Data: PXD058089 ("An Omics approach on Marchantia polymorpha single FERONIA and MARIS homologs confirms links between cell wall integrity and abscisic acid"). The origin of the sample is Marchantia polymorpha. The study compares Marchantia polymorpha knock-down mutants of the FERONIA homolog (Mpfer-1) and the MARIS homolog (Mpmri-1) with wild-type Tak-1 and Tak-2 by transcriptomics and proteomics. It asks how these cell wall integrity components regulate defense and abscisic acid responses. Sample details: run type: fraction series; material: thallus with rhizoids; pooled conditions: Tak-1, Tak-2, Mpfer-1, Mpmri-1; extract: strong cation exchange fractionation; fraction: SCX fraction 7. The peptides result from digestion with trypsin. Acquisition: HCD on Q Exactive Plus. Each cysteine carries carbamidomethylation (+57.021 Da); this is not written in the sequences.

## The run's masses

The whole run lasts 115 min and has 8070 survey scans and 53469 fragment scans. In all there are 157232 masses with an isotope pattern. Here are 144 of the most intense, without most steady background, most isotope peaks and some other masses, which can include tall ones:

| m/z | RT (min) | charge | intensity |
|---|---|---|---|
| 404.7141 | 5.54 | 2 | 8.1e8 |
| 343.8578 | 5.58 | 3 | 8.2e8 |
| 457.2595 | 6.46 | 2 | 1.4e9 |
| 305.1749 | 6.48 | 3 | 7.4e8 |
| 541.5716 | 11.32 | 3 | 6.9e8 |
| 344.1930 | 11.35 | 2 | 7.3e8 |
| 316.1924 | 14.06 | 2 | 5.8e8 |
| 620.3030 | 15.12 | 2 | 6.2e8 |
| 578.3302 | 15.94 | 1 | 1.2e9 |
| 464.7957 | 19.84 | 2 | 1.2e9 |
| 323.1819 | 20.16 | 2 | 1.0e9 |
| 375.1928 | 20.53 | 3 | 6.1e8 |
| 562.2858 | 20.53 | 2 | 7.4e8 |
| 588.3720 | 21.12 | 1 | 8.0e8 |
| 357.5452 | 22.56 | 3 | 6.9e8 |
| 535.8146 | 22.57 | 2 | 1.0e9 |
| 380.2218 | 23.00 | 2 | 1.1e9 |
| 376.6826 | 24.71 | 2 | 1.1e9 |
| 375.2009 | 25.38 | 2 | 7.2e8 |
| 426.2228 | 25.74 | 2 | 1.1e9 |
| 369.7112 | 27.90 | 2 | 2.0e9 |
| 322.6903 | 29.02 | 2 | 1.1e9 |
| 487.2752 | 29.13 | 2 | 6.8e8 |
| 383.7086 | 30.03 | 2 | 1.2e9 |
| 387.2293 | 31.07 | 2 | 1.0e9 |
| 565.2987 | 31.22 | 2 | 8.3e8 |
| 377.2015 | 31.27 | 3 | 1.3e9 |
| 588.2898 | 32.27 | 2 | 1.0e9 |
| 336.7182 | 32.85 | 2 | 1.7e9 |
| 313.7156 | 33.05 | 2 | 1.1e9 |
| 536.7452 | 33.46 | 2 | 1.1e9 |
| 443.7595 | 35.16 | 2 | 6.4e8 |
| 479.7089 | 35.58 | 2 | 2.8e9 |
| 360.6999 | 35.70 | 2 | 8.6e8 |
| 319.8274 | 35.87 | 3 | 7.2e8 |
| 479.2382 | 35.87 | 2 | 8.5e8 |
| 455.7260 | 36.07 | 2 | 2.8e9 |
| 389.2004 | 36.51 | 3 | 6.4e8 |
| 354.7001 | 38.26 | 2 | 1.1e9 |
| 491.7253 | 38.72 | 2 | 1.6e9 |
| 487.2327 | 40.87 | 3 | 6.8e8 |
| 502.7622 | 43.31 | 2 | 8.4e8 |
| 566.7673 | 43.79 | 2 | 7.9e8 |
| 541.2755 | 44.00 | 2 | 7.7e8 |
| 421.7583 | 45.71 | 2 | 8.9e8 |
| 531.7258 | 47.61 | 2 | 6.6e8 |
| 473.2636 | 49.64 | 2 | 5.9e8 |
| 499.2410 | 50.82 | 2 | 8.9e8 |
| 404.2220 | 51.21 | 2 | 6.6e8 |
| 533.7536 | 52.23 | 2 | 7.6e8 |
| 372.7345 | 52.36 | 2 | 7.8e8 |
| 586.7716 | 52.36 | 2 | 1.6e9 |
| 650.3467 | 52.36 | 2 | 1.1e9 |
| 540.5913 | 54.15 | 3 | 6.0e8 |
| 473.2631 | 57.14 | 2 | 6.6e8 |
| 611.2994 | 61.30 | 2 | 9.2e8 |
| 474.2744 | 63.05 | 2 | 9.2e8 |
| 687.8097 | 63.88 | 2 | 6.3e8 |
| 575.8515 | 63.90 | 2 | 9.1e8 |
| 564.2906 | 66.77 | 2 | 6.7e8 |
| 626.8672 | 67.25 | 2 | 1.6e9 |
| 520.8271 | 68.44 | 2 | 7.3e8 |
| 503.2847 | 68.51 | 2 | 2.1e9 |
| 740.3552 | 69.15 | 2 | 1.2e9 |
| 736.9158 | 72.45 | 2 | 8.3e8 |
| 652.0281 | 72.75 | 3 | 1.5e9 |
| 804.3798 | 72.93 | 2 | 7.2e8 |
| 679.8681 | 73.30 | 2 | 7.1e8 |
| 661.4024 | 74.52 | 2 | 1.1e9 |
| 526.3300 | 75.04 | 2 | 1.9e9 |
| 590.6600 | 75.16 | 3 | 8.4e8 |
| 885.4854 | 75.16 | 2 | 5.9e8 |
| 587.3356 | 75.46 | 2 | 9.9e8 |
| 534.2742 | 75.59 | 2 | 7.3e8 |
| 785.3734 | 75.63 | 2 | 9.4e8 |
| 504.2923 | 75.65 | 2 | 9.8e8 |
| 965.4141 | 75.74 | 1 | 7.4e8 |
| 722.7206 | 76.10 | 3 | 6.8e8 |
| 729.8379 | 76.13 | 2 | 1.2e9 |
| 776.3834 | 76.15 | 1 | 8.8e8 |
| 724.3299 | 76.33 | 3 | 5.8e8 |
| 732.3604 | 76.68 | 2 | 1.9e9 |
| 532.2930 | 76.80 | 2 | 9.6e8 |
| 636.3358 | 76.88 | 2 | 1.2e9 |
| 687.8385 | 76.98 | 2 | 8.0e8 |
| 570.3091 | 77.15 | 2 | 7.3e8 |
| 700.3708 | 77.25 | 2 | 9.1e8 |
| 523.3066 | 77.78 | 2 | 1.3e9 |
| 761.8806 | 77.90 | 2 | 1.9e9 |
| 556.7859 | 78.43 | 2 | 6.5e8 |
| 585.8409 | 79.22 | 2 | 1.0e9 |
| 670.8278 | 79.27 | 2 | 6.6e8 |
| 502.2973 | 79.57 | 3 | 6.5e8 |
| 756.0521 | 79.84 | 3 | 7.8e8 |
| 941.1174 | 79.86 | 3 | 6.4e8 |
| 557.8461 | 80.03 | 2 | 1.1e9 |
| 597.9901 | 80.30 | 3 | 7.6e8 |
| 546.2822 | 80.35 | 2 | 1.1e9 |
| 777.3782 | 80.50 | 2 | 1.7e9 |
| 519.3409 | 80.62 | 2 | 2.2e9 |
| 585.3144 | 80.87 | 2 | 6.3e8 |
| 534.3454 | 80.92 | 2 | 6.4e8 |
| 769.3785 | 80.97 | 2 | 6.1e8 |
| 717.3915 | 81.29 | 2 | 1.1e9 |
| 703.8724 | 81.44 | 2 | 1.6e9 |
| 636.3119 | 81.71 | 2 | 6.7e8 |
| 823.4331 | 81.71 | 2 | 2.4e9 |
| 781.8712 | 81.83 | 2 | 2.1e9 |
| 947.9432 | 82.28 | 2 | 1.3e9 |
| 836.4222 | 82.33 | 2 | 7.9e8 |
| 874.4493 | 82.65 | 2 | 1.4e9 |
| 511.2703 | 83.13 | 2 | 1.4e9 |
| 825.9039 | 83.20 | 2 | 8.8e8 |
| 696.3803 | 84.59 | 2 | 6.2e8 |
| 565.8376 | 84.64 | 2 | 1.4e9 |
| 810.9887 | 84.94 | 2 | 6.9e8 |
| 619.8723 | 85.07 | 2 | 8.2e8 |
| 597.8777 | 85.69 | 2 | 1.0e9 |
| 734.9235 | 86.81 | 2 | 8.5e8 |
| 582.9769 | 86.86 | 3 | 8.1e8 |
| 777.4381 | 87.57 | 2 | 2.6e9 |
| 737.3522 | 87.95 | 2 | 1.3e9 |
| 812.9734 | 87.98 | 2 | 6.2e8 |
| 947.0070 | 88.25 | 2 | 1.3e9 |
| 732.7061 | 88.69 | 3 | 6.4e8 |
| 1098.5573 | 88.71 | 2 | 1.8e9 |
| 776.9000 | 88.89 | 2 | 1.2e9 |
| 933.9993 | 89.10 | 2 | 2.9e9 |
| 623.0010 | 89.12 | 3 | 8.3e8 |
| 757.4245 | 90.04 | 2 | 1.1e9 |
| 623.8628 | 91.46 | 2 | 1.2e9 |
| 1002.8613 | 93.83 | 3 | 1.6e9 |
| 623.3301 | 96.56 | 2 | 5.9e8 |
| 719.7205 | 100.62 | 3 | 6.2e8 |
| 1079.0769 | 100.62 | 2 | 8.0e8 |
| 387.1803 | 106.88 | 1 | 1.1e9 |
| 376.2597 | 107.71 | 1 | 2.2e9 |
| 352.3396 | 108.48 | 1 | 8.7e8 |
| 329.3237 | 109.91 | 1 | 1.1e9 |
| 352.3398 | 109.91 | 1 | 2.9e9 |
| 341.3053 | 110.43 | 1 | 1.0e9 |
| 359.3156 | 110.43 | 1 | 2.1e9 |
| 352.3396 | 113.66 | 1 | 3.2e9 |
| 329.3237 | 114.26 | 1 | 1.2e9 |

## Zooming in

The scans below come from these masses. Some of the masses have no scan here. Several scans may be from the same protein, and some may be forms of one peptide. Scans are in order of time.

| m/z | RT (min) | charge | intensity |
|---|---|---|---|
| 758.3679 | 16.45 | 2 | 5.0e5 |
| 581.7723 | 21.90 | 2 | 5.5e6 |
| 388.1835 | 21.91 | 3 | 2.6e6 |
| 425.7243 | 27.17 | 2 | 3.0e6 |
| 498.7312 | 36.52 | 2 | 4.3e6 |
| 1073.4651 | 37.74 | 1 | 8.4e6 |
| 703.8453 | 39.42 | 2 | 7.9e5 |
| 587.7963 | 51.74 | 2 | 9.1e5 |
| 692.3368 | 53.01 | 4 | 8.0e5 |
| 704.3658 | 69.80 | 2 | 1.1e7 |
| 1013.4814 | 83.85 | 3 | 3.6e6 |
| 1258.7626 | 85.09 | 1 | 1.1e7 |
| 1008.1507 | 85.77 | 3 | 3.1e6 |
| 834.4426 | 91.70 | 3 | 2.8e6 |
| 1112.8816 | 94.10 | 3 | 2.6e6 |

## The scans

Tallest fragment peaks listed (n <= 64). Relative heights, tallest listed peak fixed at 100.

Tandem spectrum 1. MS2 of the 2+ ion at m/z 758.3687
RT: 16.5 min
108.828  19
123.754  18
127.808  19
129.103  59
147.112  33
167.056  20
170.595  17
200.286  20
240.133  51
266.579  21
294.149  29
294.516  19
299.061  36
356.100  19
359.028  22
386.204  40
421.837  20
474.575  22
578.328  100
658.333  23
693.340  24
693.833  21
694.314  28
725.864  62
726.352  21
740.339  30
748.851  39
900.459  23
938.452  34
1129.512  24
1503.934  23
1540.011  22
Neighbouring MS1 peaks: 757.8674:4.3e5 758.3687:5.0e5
Call: no reliable match

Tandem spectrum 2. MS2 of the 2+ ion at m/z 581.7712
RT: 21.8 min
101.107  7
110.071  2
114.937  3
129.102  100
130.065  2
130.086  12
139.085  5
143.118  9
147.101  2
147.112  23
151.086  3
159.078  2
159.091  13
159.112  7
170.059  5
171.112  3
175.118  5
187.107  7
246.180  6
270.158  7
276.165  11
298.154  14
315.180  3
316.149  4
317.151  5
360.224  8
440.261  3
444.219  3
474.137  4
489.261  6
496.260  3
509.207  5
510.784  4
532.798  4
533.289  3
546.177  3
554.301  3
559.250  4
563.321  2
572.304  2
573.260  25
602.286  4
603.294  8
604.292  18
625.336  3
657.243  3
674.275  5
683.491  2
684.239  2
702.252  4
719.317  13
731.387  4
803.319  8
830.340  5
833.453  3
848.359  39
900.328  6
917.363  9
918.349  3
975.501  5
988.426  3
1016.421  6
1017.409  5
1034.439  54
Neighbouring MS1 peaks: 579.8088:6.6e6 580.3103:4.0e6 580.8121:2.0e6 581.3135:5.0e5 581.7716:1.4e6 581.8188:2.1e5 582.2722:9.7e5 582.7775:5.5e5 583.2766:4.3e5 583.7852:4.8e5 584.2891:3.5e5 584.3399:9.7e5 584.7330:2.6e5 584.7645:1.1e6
Call: KWEDDENVK - 99%
Interpreted peaks: [(129.102, "y1-H2O"), (1034.439, "y8"), (848.359, "y7"), (573.260, "precursor-NH3++"), (147.112, "y1"), (604.292, "y5"), (298.154, "b2-NH3"), (159.091, "imm W"), (719.317, "y6"), (130.086, "y1-NH3"), (917.363, "b7"), (360.224, "y3"), (803.319, "b6"), (101.107, "a1"), (489.261, "y4"), (1016.421, "b8"), (900.328, "b7-NH3"), (246.180, "y2"), (830.340, "y7-H2O"), (509.207, "y8-NH3++"), (1017.409, "y8-NH3"), (674.275, "b5"), (559.250, "b4"), (315.180, "b2"), (657.243, "b5-NH3"), (546.177, "int WEDD"), (444.219, "b3"), (988.426, "a8")]

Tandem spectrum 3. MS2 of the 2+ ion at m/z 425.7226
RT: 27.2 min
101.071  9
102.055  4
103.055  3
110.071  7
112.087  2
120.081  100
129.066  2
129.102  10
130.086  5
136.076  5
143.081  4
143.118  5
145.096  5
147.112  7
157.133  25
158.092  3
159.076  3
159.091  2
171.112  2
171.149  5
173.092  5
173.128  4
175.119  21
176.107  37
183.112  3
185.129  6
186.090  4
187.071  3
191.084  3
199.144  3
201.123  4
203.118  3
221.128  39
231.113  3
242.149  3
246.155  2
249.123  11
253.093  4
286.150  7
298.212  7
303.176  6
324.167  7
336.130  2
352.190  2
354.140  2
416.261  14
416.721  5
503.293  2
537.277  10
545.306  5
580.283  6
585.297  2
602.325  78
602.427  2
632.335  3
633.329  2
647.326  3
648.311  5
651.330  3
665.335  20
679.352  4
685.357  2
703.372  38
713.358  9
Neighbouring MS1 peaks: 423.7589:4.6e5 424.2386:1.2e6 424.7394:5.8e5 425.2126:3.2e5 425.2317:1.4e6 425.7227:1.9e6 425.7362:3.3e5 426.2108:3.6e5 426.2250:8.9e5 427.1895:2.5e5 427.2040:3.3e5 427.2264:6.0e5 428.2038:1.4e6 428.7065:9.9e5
Call: FTGEIQR - 95%
Interpreted peaks: [(120.081, "imm F"), (602.325, "y5"), (221.128, "a2"), (703.372, "y6"), (175.119, "y1"), (416.261, "y3"), (249.123, "b2"), (101.071, "imm Q"), (286.150, "y2-NH3"), (303.176, "y2"), (545.306, "y4"), (416.721, "precursor-H2O++"), (102.055, "imm E"), (159.076, "int TG"), (187.071, "int GE"), (158.092, "y1-NH3"), (242.149, "int IQ"), (231.113, "b2-H2O"), (352.190, "y6++"), (112.087, "imm R-NH3"), (685.357, "y6-H2O"), (585.297, "y5-NH3")]

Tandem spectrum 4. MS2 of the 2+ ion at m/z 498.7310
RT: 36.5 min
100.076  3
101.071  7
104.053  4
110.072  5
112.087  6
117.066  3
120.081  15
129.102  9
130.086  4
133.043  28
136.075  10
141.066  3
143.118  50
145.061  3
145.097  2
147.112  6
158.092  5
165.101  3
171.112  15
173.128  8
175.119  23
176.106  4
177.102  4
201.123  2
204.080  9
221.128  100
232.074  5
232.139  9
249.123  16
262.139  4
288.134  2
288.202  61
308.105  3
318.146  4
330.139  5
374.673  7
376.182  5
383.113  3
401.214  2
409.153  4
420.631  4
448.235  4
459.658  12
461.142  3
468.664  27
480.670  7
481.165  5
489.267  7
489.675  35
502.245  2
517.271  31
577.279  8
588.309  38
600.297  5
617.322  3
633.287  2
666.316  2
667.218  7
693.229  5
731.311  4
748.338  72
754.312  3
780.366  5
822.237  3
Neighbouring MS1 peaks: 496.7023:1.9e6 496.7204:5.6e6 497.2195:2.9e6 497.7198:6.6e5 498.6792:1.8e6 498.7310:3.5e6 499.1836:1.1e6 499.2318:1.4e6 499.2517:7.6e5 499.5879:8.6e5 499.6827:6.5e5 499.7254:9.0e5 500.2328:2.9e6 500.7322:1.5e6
Call: TFCAGGDLR - 99%
Interpreted peaks: [(221.128, "a2"), (748.338, "y7"), (288.202, "y2"), (588.309, "y6"), (517.271, "y5"), (133.043, "imm C(cam)"), (175.119, "y1"), (249.123, "b2"), (120.081, "imm F"), (204.080, "int CA-CO"), (374.673, "y7++"), (112.087, "imm R-NH3"), (158.092, "y1-NH3"), (232.074, "int CA"), (731.311, "y7-NH3"), (409.153, "b3"), (308.105, "int FC")]
Likely interfering peptide: GSALHAENVQLNDK/3 at m/z 499.25, with b2 145.061, y1 147.112, y2 262.139, y3 376.182, y4 489.267, y5 617.322, b7 666.316, b8 780.366

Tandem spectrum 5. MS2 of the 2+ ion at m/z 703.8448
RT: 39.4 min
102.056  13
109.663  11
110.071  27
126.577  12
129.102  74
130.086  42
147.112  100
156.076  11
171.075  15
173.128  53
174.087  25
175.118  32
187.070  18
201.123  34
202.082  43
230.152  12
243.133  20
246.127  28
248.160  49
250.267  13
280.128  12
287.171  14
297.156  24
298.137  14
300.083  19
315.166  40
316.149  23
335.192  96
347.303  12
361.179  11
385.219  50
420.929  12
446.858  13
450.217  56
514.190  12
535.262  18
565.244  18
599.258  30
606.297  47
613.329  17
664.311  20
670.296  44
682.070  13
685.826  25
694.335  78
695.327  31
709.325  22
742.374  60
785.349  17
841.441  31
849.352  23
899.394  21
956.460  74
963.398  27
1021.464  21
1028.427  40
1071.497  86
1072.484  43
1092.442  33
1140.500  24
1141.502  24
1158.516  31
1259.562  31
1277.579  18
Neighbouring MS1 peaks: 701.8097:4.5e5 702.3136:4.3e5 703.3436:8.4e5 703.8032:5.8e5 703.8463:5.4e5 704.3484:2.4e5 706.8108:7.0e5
Call: RLDVEEVDDSTK as its M+1 isotope - 99%
Interpreted peaks: [(147.112, "y1"), (335.192, "y3"), (1071.497, "b9"), (694.335, "precursor-H2O++"), (129.102, "y1-H2O"), (956.460, "b8"), (742.374, "b6"), (450.217, "y4"), (385.219, "b3"), (248.160, "y2"), (130.086, "y1-NH3"), (841.441, "b7"), (1259.562, "b11"), (1158.516, "b10"), (1141.502, "b10-NH3"), (1140.500, "b10-H2O"), (1021.464, "y9"), (664.311, "y6"), (565.244, "y5"), (613.329, "b5"), (102.056, "imm E"), (230.152, "y2-H2O")]

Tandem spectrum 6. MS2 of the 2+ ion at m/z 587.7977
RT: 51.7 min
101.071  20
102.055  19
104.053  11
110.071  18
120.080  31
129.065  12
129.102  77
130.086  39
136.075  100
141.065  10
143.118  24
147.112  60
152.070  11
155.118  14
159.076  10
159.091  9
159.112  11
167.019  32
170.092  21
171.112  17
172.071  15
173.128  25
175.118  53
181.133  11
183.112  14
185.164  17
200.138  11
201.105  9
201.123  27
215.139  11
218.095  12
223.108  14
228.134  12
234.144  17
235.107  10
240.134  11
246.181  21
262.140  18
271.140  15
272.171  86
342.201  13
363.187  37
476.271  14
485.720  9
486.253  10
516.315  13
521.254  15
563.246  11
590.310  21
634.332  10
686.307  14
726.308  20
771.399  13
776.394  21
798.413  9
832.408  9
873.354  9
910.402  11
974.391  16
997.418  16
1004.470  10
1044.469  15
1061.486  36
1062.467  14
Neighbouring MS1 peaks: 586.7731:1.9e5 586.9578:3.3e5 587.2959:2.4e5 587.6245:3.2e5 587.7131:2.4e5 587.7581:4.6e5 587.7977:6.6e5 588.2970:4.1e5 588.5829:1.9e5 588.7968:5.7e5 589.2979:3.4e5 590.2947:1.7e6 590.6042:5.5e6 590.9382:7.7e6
Call: LGNNWNISEK - 99%
Interpreted peaks: [(129.102, "y1-H2O"), (147.112, "y1"), (130.086, "y1-NH3"), (363.187, "y3"), (1061.486, "y9"), (143.118, "a2"), (776.394, "y6"), (590.310, "y5"), (102.055, "imm E"), (171.112, "b2"), (1044.469, "y9-NH3"), (476.271, "y4"), (1004.470, "y8"), (159.091, "imm W")]

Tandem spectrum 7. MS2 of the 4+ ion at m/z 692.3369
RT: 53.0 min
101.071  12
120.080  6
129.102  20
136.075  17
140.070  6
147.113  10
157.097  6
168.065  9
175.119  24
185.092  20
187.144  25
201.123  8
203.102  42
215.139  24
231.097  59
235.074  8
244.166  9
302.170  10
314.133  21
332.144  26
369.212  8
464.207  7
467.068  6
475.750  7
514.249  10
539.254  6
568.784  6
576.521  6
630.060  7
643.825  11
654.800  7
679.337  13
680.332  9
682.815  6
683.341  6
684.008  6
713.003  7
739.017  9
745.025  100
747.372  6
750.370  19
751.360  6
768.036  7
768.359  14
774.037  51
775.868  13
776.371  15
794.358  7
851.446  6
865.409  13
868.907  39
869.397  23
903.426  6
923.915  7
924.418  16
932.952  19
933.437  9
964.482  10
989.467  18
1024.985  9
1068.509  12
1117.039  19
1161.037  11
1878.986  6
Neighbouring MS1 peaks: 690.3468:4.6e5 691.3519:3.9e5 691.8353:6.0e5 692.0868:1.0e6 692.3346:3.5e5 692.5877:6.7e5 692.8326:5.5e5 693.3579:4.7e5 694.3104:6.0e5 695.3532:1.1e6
Call: no peptide assigned

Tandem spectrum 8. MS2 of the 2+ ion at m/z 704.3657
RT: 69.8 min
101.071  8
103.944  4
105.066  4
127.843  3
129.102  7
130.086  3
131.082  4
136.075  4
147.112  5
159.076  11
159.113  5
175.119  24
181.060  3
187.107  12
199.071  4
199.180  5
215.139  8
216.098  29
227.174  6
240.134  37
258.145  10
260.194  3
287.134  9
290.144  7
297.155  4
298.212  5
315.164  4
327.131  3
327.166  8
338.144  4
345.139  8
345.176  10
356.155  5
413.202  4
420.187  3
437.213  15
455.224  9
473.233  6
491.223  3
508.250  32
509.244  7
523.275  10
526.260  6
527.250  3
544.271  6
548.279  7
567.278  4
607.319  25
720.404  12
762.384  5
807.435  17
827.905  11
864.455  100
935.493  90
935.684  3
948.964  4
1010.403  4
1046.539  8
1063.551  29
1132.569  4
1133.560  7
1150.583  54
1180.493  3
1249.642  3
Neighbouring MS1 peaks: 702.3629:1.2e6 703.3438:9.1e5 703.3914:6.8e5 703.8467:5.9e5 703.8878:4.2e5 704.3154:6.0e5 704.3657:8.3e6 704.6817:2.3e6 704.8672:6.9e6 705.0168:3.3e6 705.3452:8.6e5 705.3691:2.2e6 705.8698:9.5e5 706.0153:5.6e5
Call: unidentified

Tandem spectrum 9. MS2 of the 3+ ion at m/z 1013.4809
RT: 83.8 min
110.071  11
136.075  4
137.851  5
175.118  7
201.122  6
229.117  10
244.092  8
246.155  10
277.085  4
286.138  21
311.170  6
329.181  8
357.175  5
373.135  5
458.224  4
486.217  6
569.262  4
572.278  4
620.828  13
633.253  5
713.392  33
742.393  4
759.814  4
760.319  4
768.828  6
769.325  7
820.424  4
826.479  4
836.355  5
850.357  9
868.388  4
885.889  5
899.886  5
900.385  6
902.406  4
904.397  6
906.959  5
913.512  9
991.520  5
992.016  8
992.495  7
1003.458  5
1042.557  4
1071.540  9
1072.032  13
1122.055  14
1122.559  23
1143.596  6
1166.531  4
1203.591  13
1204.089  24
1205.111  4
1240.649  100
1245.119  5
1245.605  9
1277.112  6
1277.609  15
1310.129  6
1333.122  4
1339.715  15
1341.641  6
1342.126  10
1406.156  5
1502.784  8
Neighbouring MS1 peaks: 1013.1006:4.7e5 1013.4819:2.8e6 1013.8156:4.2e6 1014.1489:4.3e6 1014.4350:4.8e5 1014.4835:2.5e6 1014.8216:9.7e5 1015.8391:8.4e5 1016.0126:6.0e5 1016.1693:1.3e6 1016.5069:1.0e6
Call: LDGAEM[+15.9949]YTCGLATHYVPTESLPQLEAR - 99%
Interpreted peaks: [(1240.649, "y11"), (713.392, "y6"), (1204.089, "y21++ 13C"), (1122.559, "y20++ 13C"), (286.138, "b3"), (1339.715, "y12"), (1277.609, "y22++ 13C"), (1122.055, "y20++"), (1203.591, "y21++"), (620.828, "y11++"), (110.071, "imm H"), (246.155, "y2"), (229.117, "b2"), (850.357, "b15++"), (913.512, "y8"), (1071.540, "y19++"), (244.092, "int DGA"), (329.181, "a4"), (1502.784, "y13"), (992.016, "y18++ 13C"), (769.325, "b14++ 13C"), (175.118, "y1"), (900.385, "b16++ 13C"), (768.828, "b14++"), (1277.112, "y22++"), (486.217, "b5"), (201.122, "a2"), (1143.596, "y10"), (1341.641, "y23++"), (357.175, "b4"), (373.135, "int DGAE"), (899.886, "b16++"), (633.253, "b6"), (991.520, "y18++"), (1042.557, "y9"), (820.424, "y14++"), (760.319, "b14-H2O++ 13C"), (826.479, "y7"), (458.224, "a5"), (136.075, "imm Y"), (277.085, "int EM[+15.9949]"), (759.814, "b14-H2O++"), (1333.122, "y23-NH3++")]

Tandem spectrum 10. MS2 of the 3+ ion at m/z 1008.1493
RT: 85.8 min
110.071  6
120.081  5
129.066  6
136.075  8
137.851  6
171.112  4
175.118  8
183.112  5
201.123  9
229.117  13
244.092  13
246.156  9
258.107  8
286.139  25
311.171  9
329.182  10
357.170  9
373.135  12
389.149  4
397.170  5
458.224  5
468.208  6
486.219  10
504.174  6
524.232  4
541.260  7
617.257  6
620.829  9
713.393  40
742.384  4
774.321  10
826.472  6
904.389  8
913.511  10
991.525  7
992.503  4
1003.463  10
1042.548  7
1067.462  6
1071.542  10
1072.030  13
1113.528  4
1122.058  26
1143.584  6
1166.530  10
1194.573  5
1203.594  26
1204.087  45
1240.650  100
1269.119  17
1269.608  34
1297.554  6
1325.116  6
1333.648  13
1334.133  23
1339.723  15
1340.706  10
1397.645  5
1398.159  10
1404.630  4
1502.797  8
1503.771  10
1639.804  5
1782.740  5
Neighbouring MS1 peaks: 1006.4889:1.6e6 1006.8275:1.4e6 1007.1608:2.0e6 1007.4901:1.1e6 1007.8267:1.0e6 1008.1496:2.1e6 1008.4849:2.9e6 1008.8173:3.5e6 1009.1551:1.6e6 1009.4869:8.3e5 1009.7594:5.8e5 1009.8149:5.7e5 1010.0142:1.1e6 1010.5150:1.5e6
Relative to scan 9, the neutral mass is about 15.99 Da lighter. Recurring here: scan 9's y11, y11++, y12, y13, y18++, y19++, y20++ and y21++. Moved by the same mass, divided by the ion's charge: that scan's b6 to 617.257, y22++ to 1269.119, y23++ to 1333.648.
Call: LDGAEMYTCGLATHYVPTESLPQLEAR - 99%
Interpreted peaks: [(1240.650, "y11"), (1204.087, "y21++ 13C"), (713.393, "y6"), (1203.594, "y21++"), (1122.058, "y20++"), (286.139, "b3"), (1269.119, "y22++"), (1339.723, "y12"), (229.117, "b2"), (1333.648, "y23++"), (244.092, "int DGA"), (373.135, "int DGAE"), (1398.159, "y25++ 13C"), (1071.542, "y19++"), (329.182, "a4"), (486.219, "b5"), (913.511, "y8"), (620.829, "y11++"), (357.170, "b4"), (246.156, "y2"), (201.123, "a2"), (175.118, "y1"), (1502.797, "y13"), (258.107, "int GAE"), (136.075, "imm Y"), (991.525, "y18++"), (1042.548, "y9"), (129.066, "int GA"), (826.472, "y7"), (617.257, "b6"), (468.208, "b5-H2O"), (110.071, "imm H"), (1143.584, "y10"), (1325.116, "y23-NH3++"), (458.224, "a5"), (1194.573, "y21-H2O++"), (1397.645, "y25++"), (1113.528, "y20-NH3++"), (389.149, "int GAEM"), (171.112, "int GL")]

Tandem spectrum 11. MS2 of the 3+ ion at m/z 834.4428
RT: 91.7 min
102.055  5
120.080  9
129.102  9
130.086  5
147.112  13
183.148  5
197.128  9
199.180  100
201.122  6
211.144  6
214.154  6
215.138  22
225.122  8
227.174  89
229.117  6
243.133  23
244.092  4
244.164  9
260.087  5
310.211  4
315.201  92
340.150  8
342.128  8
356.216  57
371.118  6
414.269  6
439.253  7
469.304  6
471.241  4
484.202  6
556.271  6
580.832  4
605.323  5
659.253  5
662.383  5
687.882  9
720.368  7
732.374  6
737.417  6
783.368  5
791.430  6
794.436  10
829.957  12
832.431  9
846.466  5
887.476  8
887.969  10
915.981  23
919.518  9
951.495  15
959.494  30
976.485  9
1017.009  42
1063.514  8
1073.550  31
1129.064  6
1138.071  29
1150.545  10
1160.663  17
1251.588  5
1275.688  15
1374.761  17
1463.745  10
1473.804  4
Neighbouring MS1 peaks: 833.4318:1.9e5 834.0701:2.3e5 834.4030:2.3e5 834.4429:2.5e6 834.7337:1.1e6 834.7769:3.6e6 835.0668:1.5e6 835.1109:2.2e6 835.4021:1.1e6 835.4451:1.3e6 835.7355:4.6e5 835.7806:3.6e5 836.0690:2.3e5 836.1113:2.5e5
Call: LLELDSGDANVVDGAIKEFTVPAK - 99%
Interpreted peaks: [(199.180, "a2"), (315.201, "y3"), (227.174, "b2"), (356.216, "b3"), (1017.009, "y20++"), (1073.550, "y21++"), (959.494, "y19++"), (1138.071, "y22++"), (915.981, "y18++"), (243.133, "int LE"), (215.138, "int LE-CO"), (1374.761, "y13"), (1160.663, "y11"), (1275.688, "y12"), (147.112, "y1"), (829.957, "y16++"), (794.436, "y15++"), (129.102, "y1-H2O"), (687.882, "y13++"), (919.518, "y8"), (197.128, "int VP"), (120.080, "imm F"), (887.476, "y17++"), (225.122, "int LE-H2O"), (201.122, "y2-NH3"), (414.269, "y4"), (1129.064, "y22-H2O++"), (229.117, "int LD"), (737.417, "y14++"), (469.304, "b4"), (791.430, "y7"), (260.087, "int DSG"), (130.086, "y1-NH3"), (102.055, "imm E"), (662.383, "y6"), (471.241, "int LELD"), (580.832, "y11++"), (244.092, "int GDA")]

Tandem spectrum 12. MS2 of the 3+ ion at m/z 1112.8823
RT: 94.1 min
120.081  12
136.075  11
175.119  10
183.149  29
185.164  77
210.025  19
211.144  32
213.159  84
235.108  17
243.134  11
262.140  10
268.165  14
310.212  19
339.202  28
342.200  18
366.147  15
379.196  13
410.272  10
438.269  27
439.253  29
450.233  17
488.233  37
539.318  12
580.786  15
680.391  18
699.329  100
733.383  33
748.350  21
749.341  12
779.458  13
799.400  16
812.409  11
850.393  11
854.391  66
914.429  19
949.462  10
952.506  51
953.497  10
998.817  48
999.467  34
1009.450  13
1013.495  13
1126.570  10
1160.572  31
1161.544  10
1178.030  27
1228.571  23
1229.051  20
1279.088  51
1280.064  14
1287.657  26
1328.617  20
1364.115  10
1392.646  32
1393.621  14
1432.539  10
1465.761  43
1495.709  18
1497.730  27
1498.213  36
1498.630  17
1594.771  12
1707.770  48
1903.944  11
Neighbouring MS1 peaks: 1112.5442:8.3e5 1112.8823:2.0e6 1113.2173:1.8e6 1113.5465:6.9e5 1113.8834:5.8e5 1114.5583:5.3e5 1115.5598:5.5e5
Call: unidentified

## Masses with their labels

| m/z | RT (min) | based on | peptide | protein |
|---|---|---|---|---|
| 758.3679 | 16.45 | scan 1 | no label | - |
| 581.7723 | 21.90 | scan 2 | KWEDDENVK | 3-hydroxyisobutyryl-CoA hydrolase (A0A176VUK5) |
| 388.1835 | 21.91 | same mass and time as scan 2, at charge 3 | KWEDDENVK | 3-hydroxyisobutyryl-CoA hydrolase (A0A176VUK5) |
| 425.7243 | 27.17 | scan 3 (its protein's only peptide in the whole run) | FTGEIQR | Carbohydrate kinase PfkB domain-containing protein (A0AAF6B627) (rests on one peptide) |
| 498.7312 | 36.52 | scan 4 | TFCAGGDLR | 3-hydroxyisobutyryl-CoA hydrolase (A0A176VUK5) |
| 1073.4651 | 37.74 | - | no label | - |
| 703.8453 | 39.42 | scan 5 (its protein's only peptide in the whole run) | RLDVEEVDDSTK as its M+1 isotope | DAGKc domain-containing protein (A0A176W2Y1) (rests on one peptide) |
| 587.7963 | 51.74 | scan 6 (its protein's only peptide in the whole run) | LGNNWNISEK | DAGKc domain-containing protein (A0A176W2Y1) (rests on one peptide) |
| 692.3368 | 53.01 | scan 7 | no label | - |
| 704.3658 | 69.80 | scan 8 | no label | - |
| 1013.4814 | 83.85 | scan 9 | LDGAEM[+15.9949]YTCGLATHYVPTESLPQLEAR | 3-hydroxyisobutyryl-CoA hydrolase (A0A176VUK5) |
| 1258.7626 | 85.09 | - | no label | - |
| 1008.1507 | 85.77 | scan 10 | LDGAEMYTCGLATHYVPTESLPQLEAR | 3-hydroxyisobutyryl-CoA hydrolase (A0A176VUK5) |
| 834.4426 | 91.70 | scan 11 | LLELDSGDANVVDGAIKEFTVPAK | 3-hydroxyisobutyryl-CoA hydrolase (A0A176VUK5) |
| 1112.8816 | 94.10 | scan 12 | no label | - |

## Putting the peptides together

- Scans 2, 4, 9, 10 and 11: 4 peptides of 3-hydroxyisobutyryl-CoA hydrolase (AXG93_1615s1330, A0A176VUK5). These scans cover residues 55-63, 73-81 and 181-231 of its 396 residues.
- Scans 5 and 6: 2 peptides of DAGKc domain-containing protein (AXG93_2015s1280, A0A176W2Y1). These scans cover residues 64-73 and 310-321 of its 402 residues.